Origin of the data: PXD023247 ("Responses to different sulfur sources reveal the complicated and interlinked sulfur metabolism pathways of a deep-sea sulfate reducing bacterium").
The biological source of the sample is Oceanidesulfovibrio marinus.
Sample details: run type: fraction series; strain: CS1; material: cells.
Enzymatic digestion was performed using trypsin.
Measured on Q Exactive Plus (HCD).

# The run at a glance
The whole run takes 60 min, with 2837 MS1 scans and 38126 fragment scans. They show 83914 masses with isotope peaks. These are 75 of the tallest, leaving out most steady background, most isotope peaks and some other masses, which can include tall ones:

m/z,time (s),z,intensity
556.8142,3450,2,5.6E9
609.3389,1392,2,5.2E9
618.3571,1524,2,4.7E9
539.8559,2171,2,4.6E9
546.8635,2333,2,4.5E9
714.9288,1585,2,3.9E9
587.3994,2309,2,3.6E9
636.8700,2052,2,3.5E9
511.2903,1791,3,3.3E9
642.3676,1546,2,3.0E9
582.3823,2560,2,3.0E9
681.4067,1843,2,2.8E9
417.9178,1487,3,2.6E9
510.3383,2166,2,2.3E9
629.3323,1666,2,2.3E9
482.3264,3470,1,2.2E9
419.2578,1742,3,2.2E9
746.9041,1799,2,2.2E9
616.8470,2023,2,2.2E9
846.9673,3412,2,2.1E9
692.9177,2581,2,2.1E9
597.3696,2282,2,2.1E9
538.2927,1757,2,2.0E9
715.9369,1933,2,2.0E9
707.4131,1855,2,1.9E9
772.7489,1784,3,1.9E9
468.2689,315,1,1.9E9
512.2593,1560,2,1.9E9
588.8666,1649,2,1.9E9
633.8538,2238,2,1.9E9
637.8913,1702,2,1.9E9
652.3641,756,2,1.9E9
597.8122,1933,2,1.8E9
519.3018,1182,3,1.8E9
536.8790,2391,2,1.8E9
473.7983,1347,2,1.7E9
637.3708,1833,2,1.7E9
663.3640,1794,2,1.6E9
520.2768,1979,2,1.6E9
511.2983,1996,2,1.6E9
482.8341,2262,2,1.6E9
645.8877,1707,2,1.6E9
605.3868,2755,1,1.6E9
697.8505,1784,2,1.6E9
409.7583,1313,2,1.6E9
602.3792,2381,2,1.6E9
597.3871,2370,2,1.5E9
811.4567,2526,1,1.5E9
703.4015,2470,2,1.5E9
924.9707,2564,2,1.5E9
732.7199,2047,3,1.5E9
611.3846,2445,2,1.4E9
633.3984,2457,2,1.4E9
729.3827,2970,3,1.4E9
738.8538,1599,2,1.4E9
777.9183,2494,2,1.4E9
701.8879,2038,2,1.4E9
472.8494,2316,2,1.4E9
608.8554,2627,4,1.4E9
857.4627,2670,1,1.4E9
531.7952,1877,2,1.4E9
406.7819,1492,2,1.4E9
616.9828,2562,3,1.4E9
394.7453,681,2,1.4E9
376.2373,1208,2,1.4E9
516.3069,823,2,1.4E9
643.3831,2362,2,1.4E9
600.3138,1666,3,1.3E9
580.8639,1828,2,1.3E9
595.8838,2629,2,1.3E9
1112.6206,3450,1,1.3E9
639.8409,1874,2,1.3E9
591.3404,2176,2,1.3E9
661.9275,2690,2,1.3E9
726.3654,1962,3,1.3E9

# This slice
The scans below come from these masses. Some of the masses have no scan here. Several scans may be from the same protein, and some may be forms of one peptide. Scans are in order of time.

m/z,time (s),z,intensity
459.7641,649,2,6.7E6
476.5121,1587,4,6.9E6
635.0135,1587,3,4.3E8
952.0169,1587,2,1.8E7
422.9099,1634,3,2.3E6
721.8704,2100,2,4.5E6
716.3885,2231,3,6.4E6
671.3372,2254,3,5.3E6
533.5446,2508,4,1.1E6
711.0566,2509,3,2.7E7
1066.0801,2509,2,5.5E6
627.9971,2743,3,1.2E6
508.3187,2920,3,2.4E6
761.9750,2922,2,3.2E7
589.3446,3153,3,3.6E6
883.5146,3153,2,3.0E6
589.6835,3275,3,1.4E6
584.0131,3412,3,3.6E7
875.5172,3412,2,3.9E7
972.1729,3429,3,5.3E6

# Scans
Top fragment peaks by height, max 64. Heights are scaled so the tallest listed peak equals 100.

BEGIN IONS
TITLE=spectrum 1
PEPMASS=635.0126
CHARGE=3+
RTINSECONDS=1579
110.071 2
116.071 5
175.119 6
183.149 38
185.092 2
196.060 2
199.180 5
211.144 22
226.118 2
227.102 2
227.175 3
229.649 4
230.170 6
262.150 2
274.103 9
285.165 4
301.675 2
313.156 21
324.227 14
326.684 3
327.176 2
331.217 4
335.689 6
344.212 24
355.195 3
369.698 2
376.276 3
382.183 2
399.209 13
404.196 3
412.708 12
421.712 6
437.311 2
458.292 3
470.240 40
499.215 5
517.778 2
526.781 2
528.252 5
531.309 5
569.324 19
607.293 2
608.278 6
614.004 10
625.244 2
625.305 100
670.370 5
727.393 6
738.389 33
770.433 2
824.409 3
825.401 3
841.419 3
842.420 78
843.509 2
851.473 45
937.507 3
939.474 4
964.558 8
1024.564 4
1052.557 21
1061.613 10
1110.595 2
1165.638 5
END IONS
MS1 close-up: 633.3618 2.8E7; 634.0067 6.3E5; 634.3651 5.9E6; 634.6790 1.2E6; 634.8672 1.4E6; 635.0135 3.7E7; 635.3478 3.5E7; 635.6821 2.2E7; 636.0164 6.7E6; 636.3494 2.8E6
Explained peaks:
175.119 y1
262.150 y2
399.209 y3
528.252 y4
625.305 y5
313.156 y5 2+
738.389 y6
369.698 y6 2+
851.473 y7
964.558 y8
1061.613 y9
531.309 y9 2+
344.212 b1
569.324 b3
670.370 b4
727.393 b5
842.420 b6
939.474 b7
1052.557 b8
1165.638 b9
382.183 y3-NH3
607.293 y5-H2O
608.278 y5-NH3
824.409 b6-H2O
825.401 b6-NH3
1024.564 a8
183.149 internal-PI-CO
199.180 internal-II-CO
211.144 internal-PI
226.118 internal-PQ
227.102 internal-PE
227.175 internal-II
274.103 internal-TGD
324.227 internal-PII
437.311 internal-PIII
499.215 internal-PQTGD
110.071 H immonium
230.170 intact tag
Rank 1: [TMT6plex]-NPQTGDPIIIPEHSR
ID confidence: 99%
Protein: HU family DNA-binding protein (DQK91_09315, A0A6P1ZGJ5)

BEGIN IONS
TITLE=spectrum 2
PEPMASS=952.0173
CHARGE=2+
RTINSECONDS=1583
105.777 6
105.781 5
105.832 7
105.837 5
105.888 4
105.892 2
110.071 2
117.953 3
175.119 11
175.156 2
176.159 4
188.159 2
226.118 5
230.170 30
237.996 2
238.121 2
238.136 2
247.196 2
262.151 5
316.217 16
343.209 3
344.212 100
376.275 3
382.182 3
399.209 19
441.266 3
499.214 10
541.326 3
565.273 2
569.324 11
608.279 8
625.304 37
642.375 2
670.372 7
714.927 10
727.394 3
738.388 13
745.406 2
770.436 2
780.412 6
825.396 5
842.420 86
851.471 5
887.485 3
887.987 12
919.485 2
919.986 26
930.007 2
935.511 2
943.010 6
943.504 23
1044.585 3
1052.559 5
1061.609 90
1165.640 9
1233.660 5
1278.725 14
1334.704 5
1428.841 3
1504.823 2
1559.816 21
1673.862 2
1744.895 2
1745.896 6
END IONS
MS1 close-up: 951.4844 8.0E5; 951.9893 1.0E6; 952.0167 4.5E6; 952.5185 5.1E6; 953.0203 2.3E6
Same neutral mass as scan 1, at another charge and at about the same time. The peaks in common include that scan's b9, y1, y2, y3, y5, y6, y7 and y9.
Explained peaks:
175.119 y1
262.151 y2
399.209 y3
625.304 y5
738.388 y6
851.471 y7
1061.609 y9
1233.660 y11
1334.704 y12
1559.816 y14
780.412 y14 2+
344.212 b1
441.266 b2
569.324 b3
670.372 b4
727.394 b5
842.420 b6
1052.559 b8
1165.640 b9
1278.725 b10
1504.823 b12
382.182 y3-NH3
608.279 y5-NH3
1044.585 y9-NH3
825.396 b6-NH3
316.217 a1
541.326 a3
642.375 a4
943.010 p-H2O 2+
943.504 p-NH3 2+
226.118 internal-PQ
499.214 internal-PQTGD
110.071 H immonium
230.170 intact tag
Rank 1: [TMT6plex]-NPQTGDPIIIPEHSR
ID confidence: 99%
Protein: HU family DNA-binding protein (DQK91_09315, A0A6P1ZGJ5)

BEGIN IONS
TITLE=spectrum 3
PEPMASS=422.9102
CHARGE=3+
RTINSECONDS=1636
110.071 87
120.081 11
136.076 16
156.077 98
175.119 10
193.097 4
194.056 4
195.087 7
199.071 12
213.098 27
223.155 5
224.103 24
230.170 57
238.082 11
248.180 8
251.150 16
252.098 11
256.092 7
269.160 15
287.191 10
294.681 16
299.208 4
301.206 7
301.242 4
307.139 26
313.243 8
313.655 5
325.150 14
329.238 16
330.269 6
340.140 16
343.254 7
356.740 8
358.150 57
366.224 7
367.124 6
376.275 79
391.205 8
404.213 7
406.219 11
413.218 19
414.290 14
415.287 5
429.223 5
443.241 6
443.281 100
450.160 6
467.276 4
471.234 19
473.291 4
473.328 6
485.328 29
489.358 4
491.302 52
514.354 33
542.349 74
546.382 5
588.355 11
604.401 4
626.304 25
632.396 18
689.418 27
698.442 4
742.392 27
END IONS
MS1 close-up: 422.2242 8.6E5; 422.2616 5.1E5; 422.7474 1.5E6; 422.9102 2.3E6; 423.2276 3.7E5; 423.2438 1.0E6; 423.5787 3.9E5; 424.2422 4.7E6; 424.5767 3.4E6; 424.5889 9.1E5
Explained peaks:
156.077 y1
269.160 y2
406.219 y3
626.304 y5
313.655 y5 2+
329.238 b1
443.281 b2
542.349 b3
698.442 b5
251.150 y2-H2O
301.242 a1
415.287 a2
514.354 a3
358.150 internal-GYH
471.234 internal-GYHL
110.071 H immonium
136.076 Y immonium
230.170 intact tag
Rank 1: [TMT6plex]-VNVVGYHLH
ID confidence: 99%
Protein: Alpha-acetolactate decarboxylase (budA, A0ABX6NCM6)

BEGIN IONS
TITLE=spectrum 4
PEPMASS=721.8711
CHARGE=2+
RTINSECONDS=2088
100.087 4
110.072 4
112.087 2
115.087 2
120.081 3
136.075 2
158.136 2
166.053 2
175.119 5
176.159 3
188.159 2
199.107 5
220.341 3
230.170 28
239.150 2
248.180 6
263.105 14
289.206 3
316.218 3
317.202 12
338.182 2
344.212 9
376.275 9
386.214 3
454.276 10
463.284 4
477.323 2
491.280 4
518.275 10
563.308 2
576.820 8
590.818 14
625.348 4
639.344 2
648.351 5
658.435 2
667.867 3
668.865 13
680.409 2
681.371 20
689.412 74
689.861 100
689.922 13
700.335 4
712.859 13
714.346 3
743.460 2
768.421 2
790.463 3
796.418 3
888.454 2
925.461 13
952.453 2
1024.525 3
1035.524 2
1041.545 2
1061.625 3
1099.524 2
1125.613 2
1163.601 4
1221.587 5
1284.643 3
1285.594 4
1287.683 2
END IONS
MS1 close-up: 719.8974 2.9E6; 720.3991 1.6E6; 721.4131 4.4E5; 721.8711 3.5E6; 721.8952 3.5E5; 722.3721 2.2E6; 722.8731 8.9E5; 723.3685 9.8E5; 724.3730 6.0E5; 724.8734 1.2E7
Explained peaks:
166.053 y1
263.105 y2
518.275 y4
952.453 y8
1099.524 y9
344.212 b1
491.280 b2
796.418 b5
925.461 b6
1024.525 b7
590.818 b8 2+
639.344 b9 2+
199.107 y2-CH4SO
454.276 y4-CH4SO
888.454 y8-CH4SO
1035.524 y9-CH4SO
1163.601 b8-NH3
316.218 a1
463.284 a2
768.421 a5
712.859 p-H2O 2+
112.087 R-NH3 immonium
120.081 F immonium
230.170 intact tag
Rank 1: [TMT6plex]-NFGTFEVRPM[Oxidation]
ID confidence: 98%
Protein: HU family DNA-binding protein (DQK91_09315, A0A6P1ZGJ5)

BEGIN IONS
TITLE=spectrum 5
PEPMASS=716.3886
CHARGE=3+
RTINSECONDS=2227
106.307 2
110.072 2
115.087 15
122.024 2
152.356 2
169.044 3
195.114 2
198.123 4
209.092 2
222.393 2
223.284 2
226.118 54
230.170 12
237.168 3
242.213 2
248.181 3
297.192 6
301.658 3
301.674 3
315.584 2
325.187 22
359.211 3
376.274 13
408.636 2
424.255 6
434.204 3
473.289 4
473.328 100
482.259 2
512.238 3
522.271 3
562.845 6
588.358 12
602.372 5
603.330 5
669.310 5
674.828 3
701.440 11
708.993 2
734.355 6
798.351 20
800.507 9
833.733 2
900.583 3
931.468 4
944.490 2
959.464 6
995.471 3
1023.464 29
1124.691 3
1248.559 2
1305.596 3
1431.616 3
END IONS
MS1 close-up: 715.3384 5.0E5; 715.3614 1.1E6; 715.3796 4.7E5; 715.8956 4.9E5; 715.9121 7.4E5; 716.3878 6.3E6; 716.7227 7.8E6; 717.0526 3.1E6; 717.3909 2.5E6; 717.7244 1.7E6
Explained peaks:
376.274 y1
473.328 y2
237.168 y2 2+
588.358 y3
701.440 y4
800.507 y5
1124.691 y8
562.845 y8 2+
359.211 b1
522.271 b2
669.310 b3
798.351 b4
1023.464 b6
1248.559 b8
734.355 b4-CH4SO
959.464 b6-CH4SO
995.471 a6
198.123 internal-PQ-CO
226.118 internal-PQ
325.187 internal-PQV
424.255 internal-PQVV
230.170 intact tag
Rank 1: [TMT6plex]-EYM[Oxidation]EPQPQVVLDPK[TMT6plex]
ID confidence: 99%
Protein: Uncharacterized protein (DQK91_06875, A0A6P1ZLS8)

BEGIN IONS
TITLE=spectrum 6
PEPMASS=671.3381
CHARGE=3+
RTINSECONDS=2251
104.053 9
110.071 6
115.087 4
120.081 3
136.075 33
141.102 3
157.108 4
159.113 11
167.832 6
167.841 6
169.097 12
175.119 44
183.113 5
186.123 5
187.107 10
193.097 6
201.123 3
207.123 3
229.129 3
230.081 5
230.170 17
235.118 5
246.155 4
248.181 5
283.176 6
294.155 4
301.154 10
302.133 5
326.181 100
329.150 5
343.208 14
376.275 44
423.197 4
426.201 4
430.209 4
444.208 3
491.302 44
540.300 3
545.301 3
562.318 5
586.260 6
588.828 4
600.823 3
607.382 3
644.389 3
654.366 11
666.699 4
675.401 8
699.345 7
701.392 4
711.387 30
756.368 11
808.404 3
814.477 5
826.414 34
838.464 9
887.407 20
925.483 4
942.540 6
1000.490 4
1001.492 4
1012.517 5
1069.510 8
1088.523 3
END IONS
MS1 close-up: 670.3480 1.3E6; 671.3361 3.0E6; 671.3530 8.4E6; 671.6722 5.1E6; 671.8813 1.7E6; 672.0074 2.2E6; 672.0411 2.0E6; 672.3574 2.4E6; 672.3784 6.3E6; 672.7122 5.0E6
Explained peaks:
376.275 y1
491.302 y2
246.155 y2 2+
654.366 y3
711.387 y4
826.414 y5
925.483 y6
1012.517 y7
294.155 b3
423.197 b4
586.260 b5
699.345 b6
756.368 b7
887.407 b8
444.208 b8 2+
1000.490 b9
808.404 y5-H2O
1069.510 b10-H2O
159.113 internal-SV-CO
169.097 internal-SV-H2O
183.113 internal-LS-H2O
187.107 internal-SV
201.123 internal-LS
302.133 internal-SVD
104.053 M immonium
110.071 H immonium
136.075 Y immonium
230.170 intact tag
1001.492 b9 isotope
Rank 1: VGHEYLGMLSVDGYDK[TMT6plex]
ID confidence: 99%
Protein: Sulfurtransferase TusA family protein (DQK91_16360, A0A6P1ZDI1)

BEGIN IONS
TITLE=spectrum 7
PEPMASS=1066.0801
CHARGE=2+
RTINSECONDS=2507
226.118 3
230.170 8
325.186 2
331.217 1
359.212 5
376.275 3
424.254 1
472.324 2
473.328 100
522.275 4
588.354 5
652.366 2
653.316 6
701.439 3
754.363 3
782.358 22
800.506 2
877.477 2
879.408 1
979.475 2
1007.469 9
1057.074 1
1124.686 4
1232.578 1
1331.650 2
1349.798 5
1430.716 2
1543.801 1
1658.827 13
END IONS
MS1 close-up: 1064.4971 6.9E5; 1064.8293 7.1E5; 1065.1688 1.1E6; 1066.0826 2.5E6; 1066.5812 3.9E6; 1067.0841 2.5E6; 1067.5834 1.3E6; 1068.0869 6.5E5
Relative to scan 5, the neutral mass is about 16.00 Da lighter. Recurring here: scan 5's b1, b2, y1, y2, y3, y4, y5 and y8. Moved by the same mass: scan 5's b3 to 653.316, b4 to 782.358, b6 to 1007.469, b8 to 1232.578.
Explained peaks:
376.275 y1
473.328 y2
588.354 y3
701.439 y4
800.506 y5
1124.686 y8
1349.798 y10
359.212 b1
522.275 b2
653.316 b3
782.358 b4
879.408 b5
1007.469 b6
1232.578 b8
1331.650 b9
1430.716 b10
1543.801 b11
1658.827 b12
331.217 a1
754.363 a4
979.475 a6
1057.074 p-H2O 2+
226.118 internal-PQ
325.186 internal-PQV
424.254 internal-PQVV
652.366 internal-PQVVLD
230.170 intact tag
Rank 1: [TMT6plex]-EYMEPQPQVVLDPK[TMT6plex]
ID confidence: 99%
Protein: Uncharacterized protein (DQK91_06875, A0A6P1ZLS8)

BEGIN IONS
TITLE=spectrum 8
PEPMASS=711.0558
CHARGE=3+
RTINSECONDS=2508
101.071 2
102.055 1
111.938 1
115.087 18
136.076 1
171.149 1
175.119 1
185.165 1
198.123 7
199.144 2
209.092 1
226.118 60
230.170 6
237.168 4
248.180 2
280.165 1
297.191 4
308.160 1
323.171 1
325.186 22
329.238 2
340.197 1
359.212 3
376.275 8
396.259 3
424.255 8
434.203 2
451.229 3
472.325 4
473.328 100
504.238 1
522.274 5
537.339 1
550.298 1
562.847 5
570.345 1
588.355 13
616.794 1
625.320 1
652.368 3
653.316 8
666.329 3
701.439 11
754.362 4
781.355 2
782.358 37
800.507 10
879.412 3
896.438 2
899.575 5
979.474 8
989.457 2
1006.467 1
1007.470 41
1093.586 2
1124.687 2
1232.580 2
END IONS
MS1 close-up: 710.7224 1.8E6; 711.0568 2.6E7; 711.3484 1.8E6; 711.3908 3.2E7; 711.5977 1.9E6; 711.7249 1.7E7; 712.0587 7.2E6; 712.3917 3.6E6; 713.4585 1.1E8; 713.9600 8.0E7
The same neutral mass as scan 7, in a different charge state and at about the same time. Recurring here: that scan's b6, b8, y1, y2, y3, y4, y5 and y8.
Explained peaks:
376.275 y1
473.328 y2
237.168 y2 2+
588.355 y3
701.439 y4
800.507 y5
899.575 y6
1124.687 y8
562.847 y8 2+
359.212 b1
522.274 b2
653.316 b3
782.358 b4
879.412 b5
1007.470 b6
1232.580 b8
570.345 y3-H2O
989.457 b6-H2O
625.320 a3
754.362 a4
979.474 a6
171.149 internal-VV-CO
198.123 internal-PQ-CO
199.144 internal-VV
226.118 internal-PQ
323.171 internal-PQP
325.186 internal-PQV
424.255 internal-PQVV
451.229 internal-PQPQ
537.339 internal-PQVVL
550.298 internal-PQPQV
652.368 internal-PQVVLD
101.071 Q immonium
102.055 E immonium
136.076 Y immonium
230.170 intact tag
Rank 1: [TMT6plex]-EYMEPQPQVVLDPK[TMT6plex]
ID confidence: 99%
Protein: Uncharacterized protein (DQK91_06875, A0A6P1ZLS8)

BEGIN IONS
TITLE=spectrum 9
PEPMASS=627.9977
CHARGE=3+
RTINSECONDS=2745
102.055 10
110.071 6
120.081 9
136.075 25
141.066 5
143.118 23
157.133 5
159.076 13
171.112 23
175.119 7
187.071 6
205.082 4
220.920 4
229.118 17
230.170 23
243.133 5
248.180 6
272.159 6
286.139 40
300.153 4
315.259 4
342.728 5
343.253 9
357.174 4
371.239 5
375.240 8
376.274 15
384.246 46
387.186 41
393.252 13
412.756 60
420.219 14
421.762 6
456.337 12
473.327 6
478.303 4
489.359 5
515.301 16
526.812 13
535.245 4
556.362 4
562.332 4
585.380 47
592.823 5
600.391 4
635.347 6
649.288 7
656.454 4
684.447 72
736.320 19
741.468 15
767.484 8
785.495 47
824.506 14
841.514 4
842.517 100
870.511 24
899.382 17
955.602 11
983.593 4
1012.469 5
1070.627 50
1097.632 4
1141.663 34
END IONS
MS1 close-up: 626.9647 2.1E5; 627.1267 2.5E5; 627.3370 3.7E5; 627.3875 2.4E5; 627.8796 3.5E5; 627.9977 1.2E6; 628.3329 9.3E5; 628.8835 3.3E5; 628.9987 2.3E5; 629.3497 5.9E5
Explained peaks:
175.119 y1
420.219 y4
535.245 y5
649.288 y6
736.320 y7
899.382 y8
1012.469 y9
515.301 b3
741.468 b5
870.511 b6
983.593 b7
842.517 a6
955.602 a7
102.055 E immonium
136.075 Y immonium
230.170 intact tag
Rank 1: [TMT6plex]-VGEIIEIYSNDSGTR
ID confidence: 99%
Protein: Sulfurtransferase TusA family protein (DQK91_16360, A0A6P1ZDI1)

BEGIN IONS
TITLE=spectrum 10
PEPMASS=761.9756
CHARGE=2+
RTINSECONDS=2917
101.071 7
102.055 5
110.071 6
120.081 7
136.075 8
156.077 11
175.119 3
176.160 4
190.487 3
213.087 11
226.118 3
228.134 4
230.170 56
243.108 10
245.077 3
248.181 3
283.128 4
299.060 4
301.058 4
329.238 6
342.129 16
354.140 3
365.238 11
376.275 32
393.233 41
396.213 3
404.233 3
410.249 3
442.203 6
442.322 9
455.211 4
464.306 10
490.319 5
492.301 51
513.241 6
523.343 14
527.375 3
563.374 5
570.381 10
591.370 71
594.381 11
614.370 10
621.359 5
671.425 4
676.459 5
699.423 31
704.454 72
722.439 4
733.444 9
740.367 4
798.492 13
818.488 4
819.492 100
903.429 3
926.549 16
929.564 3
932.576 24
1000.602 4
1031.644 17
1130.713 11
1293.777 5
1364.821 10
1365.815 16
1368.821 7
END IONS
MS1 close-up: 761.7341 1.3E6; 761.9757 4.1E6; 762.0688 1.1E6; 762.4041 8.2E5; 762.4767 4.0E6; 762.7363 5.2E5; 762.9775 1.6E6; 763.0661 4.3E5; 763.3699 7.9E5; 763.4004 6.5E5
Explained peaks:
376.275 y1
523.343 y2
594.381 y3
722.439 y4
819.492 y5
410.249 y5 2+
932.576 y6
1031.644 y7
1130.713 y8
393.233 b1
492.301 b2
591.370 b3
704.454 b4
929.564 b6
1000.602 b7
365.238 a1
464.306 a2
563.374 a3
676.459 a4
226.118 internal-PQ
101.071 Q immonium
120.081 F immonium
136.075 Y immonium
230.170 intact tag
Rank 1: [TMT6plex]-YVVLPQAFK[TMT6plex]
ID confidence: 99%
Protein: Putative glutamine transport system permease protein GlnP (DQK91_19225, A0A6P1ZBD2)

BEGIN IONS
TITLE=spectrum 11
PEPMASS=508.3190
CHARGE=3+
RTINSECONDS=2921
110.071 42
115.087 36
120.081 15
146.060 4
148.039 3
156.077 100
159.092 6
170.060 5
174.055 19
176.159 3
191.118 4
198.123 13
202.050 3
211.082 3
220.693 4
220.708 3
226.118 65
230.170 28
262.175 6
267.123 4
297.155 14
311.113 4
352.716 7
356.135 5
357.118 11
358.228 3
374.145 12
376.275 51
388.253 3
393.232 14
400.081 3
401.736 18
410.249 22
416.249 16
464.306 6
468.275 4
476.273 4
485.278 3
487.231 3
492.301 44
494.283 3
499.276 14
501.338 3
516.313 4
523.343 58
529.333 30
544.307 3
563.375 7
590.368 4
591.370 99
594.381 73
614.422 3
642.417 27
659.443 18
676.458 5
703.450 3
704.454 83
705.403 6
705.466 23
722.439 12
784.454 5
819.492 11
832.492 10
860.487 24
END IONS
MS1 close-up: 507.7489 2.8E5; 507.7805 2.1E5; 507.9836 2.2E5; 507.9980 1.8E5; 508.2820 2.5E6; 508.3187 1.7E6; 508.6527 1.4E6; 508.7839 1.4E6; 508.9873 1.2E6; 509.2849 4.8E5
The same neutral mass as scan 10, at another charge and at about the same time. Recurring here: that scan's b3, b4, y1, y2, y3, y4, y5 and y5 2+.
Explained peaks:
376.275 y1
523.343 y2
262.175 y2 2+
594.381 y3
722.439 y4
819.492 y5
410.249 y5 2+
393.232 b1
492.301 b2
591.370 b3
704.454 b4
401.736 y5-NH3 2+
464.306 a2
563.375 a3
676.458 a4
198.123 internal-PQ-CO
226.118 internal-PQ
297.155 internal-PQA
120.081 F immonium
230.170 intact tag
Rank 1: [TMT6plex]-YVVLPQAFK[TMT6plex]
ID confidence: 99%
Protein: Putative glutamine transport system permease protein GlnP (DQK91_19225, A0A6P1ZBD2)

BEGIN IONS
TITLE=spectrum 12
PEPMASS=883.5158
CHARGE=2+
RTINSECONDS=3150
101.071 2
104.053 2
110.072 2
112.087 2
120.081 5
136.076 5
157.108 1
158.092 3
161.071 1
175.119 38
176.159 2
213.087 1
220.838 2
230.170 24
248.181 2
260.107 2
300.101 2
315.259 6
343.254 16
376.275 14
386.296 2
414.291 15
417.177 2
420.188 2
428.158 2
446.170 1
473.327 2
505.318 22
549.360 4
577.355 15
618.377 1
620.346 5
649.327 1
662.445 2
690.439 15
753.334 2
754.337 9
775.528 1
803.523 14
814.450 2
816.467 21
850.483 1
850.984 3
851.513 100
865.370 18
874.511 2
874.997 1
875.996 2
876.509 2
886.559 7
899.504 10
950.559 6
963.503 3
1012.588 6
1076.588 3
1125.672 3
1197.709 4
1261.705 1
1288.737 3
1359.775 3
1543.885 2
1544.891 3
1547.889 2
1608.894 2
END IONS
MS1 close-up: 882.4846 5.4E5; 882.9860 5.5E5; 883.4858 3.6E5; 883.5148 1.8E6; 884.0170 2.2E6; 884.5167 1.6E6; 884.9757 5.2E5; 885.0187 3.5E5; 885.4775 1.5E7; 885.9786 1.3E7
Explained peaks:
376.275 y1
505.318 y2
620.346 y3
816.467 y5
963.503 y6
1076.588 y7
343.254 b1
414.291 b2
577.355 b3
690.439 b4
803.523 b5
950.559 b6
1261.705 b9
899.504 y6-CH4SO
1012.588 y7-CH4SO
1125.672 y8-CH4SO
1288.737 y9-CH4SO
1359.775 y10-CH4SO
886.559 b6-CH4SO
1197.709 b9-CH4SO
315.259 a1
386.296 a2
549.360 a3
662.445 a4
775.528 a5
851.513 p-CH4SO 2+
874.511 p-H2O 2+
874.997 p-NH3 2+
104.053 M immonium
136.076 Y immonium
230.170 intact tag
Rank 1: [TMT6plex]-LAYLLM[Oxidation]PVDEK[TMT6plex]
ID confidence: 99%
Protein: Uncharacterized protein (DQK91_06875, A0A6P1ZLS8)

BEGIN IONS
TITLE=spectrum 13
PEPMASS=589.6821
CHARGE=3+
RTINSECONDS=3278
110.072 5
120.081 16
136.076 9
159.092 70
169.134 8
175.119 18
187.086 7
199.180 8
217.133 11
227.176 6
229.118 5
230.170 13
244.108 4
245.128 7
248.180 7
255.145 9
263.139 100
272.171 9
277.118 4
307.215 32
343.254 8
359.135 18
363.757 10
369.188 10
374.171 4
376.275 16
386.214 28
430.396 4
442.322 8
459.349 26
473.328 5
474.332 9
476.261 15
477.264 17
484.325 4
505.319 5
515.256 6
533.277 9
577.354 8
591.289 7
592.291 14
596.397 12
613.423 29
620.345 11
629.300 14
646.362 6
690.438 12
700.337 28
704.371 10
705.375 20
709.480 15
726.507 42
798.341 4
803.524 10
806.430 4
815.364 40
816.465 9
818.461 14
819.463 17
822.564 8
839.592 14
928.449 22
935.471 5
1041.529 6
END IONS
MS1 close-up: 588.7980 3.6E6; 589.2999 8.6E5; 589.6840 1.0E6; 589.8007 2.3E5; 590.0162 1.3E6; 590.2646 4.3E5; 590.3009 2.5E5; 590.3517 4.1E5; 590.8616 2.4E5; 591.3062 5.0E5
Explained peaks:
376.275 y1
505.319 y2
620.345 y3
816.465 y5
343.254 b1
577.354 b3
690.438 b4
803.524 b5
136.076 Y immonium
230.170 intact tag
Rank 1: [TMT6plex]-LAYLLM[Oxidation]PVDEK[TMT6plex] isolated at M+1
ID confidence: 80%
Protein: Uncharacterized protein (DQK91_06875, A0A6P1ZLS8), if the peptide is right

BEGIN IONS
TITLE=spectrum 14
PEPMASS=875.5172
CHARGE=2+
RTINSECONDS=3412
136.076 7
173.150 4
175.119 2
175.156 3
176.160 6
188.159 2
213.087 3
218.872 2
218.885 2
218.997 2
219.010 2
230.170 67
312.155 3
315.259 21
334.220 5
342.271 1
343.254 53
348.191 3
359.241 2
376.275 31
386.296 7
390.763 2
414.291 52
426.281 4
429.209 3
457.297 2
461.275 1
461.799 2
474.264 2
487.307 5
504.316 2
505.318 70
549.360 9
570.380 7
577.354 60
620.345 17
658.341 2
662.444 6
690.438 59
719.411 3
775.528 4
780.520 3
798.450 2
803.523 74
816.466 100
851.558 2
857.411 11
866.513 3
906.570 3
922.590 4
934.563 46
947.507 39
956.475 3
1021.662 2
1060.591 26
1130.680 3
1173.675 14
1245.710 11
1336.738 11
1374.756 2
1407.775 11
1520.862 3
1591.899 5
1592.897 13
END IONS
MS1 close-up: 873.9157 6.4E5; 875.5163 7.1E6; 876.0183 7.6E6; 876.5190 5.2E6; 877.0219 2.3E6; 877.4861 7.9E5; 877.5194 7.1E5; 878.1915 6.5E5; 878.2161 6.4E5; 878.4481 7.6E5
Relative to scan 12, this peptide measures about 16.00 Da lighter. Recurring here: that scan's b2, b3, b4, b5, y1, y2, y3 and y5. Shifted by that mass: that scan's b6 to 934.563, b9 to 1245.710, y6 to 947.507, y7 to 1060.591.
Explained peaks:
376.275 y1
505.318 y2
620.345 y3
719.411 y4
816.466 y5
947.507 y6
1060.591 y7
1173.675 y8
1336.738 y9
1407.775 y10
343.254 b1
414.291 b2
577.354 b3
690.438 b4
803.523 b5
934.563 b6
1130.680 b8
1245.710 b9
1374.756 b10
487.307 y2-H2O
798.450 y5-H2O
315.259 a1
386.296 a2
549.360 a3
662.444 a4
775.528 a5
906.570 a6
866.513 p-H2O 2+
312.155 internal-PVD
348.191 internal-AYL
461.275 internal-AYLL
136.076 Y immonium
230.170 intact tag
Rank 1: [TMT6plex]-LAYLLMPVDEK[TMT6plex]
ID confidence: 99%
Protein: Uncharacterized protein (DQK91_06875, A0A6P1ZLS8)

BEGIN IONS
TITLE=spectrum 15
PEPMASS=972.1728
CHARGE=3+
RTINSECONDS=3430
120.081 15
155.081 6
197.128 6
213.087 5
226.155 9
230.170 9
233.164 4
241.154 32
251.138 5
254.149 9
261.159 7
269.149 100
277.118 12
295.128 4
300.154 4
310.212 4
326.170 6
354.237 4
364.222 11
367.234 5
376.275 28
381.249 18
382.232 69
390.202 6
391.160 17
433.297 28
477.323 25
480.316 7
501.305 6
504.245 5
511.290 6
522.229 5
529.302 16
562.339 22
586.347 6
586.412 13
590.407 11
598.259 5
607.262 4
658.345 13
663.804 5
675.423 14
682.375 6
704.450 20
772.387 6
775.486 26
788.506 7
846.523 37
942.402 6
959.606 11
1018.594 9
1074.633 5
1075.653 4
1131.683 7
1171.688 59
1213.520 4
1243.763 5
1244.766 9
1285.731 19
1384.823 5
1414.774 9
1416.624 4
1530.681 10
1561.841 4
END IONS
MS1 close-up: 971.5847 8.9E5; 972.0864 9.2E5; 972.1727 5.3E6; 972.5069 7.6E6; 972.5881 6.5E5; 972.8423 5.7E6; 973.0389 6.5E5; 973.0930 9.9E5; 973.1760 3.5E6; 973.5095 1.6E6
Explained peaks:
376.275 y1
433.297 y2
562.339 y3
675.423 y4
788.506 y5
1018.594 y7
1131.683 y8
1384.823 y11
942.402 b6
1530.681 b12
1213.520 b9-H2O
120.081 F immonium
230.170 intact tag
Rank 1: [TMT6plex]-YDDFGDTSTLADPGVITELIEGK[TMT6plex]
ID confidence: 90%
Protein: Acetyl-coenzyme A synthetase (acs, A0ABX6NI47)

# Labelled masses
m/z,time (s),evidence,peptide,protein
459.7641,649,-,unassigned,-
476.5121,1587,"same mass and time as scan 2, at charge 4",[TMT6plex]-NPQTGDPIIIPEHSR,HU family DNA-binding protein (A0A6P1ZGJ5)
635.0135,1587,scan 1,[TMT6plex]-NPQTGDPIIIPEHSR,HU family DNA-binding protein (A0A6P1ZGJ5)
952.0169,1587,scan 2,[TMT6plex]-NPQTGDPIIIPEHSR,HU family DNA-binding protein (A0A6P1ZGJ5)
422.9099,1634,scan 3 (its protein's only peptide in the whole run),[TMT6plex]-VNVVGYHLH,budA (rests on one peptide)
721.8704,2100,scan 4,[TMT6plex]-NFGTFEVRPM[Oxidation],HU family DNA-binding protein (A0A6P1ZGJ5)
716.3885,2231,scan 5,[TMT6plex]-EYM[Oxidation]EPQPQVVLDPK[TMT6plex],Uncharacterized protein (A0A6P1ZLS8)
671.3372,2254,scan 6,VGHEYLGMLSVDGYDK[TMT6plex],Sulfurtransferase TusA family protein (A0A6P1ZDI1)
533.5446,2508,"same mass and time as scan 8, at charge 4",[TMT6plex]-EYMEPQPQVVLDPK[TMT6plex],Uncharacterized protein (A0A6P1ZLS8)
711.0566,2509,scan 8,[TMT6plex]-EYMEPQPQVVLDPK[TMT6plex],Uncharacterized protein (A0A6P1ZLS8)
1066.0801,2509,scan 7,[TMT6plex]-EYMEPQPQVVLDPK[TMT6plex],Uncharacterized protein (A0A6P1ZLS8)
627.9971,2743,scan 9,[TMT6plex]-VGEIIEIYSNDSGTR,Sulfurtransferase TusA family protein (A0A6P1ZDI1)
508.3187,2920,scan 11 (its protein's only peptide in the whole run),[TMT6plex]-YVVLPQAFK[TMT6plex],Putative glutamine transport system permease protein GlnP (A0A6P1ZBD2) (rests on one peptide)
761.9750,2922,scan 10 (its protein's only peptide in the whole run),[TMT6plex]-YVVLPQAFK[TMT6plex],Putative glutamine transport system permease protein GlnP (A0A6P1ZBD2) (rests on one peptide)
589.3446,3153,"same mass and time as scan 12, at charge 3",[TMT6plex]-LAYLLM[Oxidation]PVDEK[TMT6plex],Uncharacterized protein (A0A6P1ZLS8)
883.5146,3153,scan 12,[TMT6plex]-LAYLLM[Oxidation]PVDEK[TMT6plex],Uncharacterized protein (A0A6P1ZLS8)
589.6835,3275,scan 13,[TMT6plex]-LAYLLM[Oxidation]PVDEK[TMT6plex] isolated at M+1 (uncertain),"Uncharacterized protein (A0A6P1ZLS8), if the peptide is right"
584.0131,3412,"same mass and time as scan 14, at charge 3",[TMT6plex]-LAYLLMPVDEK[TMT6plex],Uncharacterized protein (A0A6P1ZLS8)
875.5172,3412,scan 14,[TMT6plex]-LAYLLMPVDEK[TMT6plex],Uncharacterized protein (A0A6P1ZLS8)
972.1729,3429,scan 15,[TMT6plex]-YDDFGDTSTLADPGVITELIEGK[TMT6plex],acs

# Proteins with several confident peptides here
- Scans 1, 2 and 4: 2 peptides of HU family DNA-binding protein (DQK91_09315, A0A6P1ZGJ5). These scans cover residues 47-56 and 63-77 of its 184 residues.
- Scans 5, 7, 8, 12 and 14: 2 peptides of Uncharacterized protein (DQK91_06875, A0A6P1ZLS8). These scans cover residues 49-62 and 72-82 of its 340 residues. Scan 13 may belong here too.
- Scans 6 and 9: 2 peptides of Sulfurtransferase TusA family protein (DQK91_16360, A0A6P1ZDI1). These scans cover residues 38-52 and 62-77 of its 84 residues.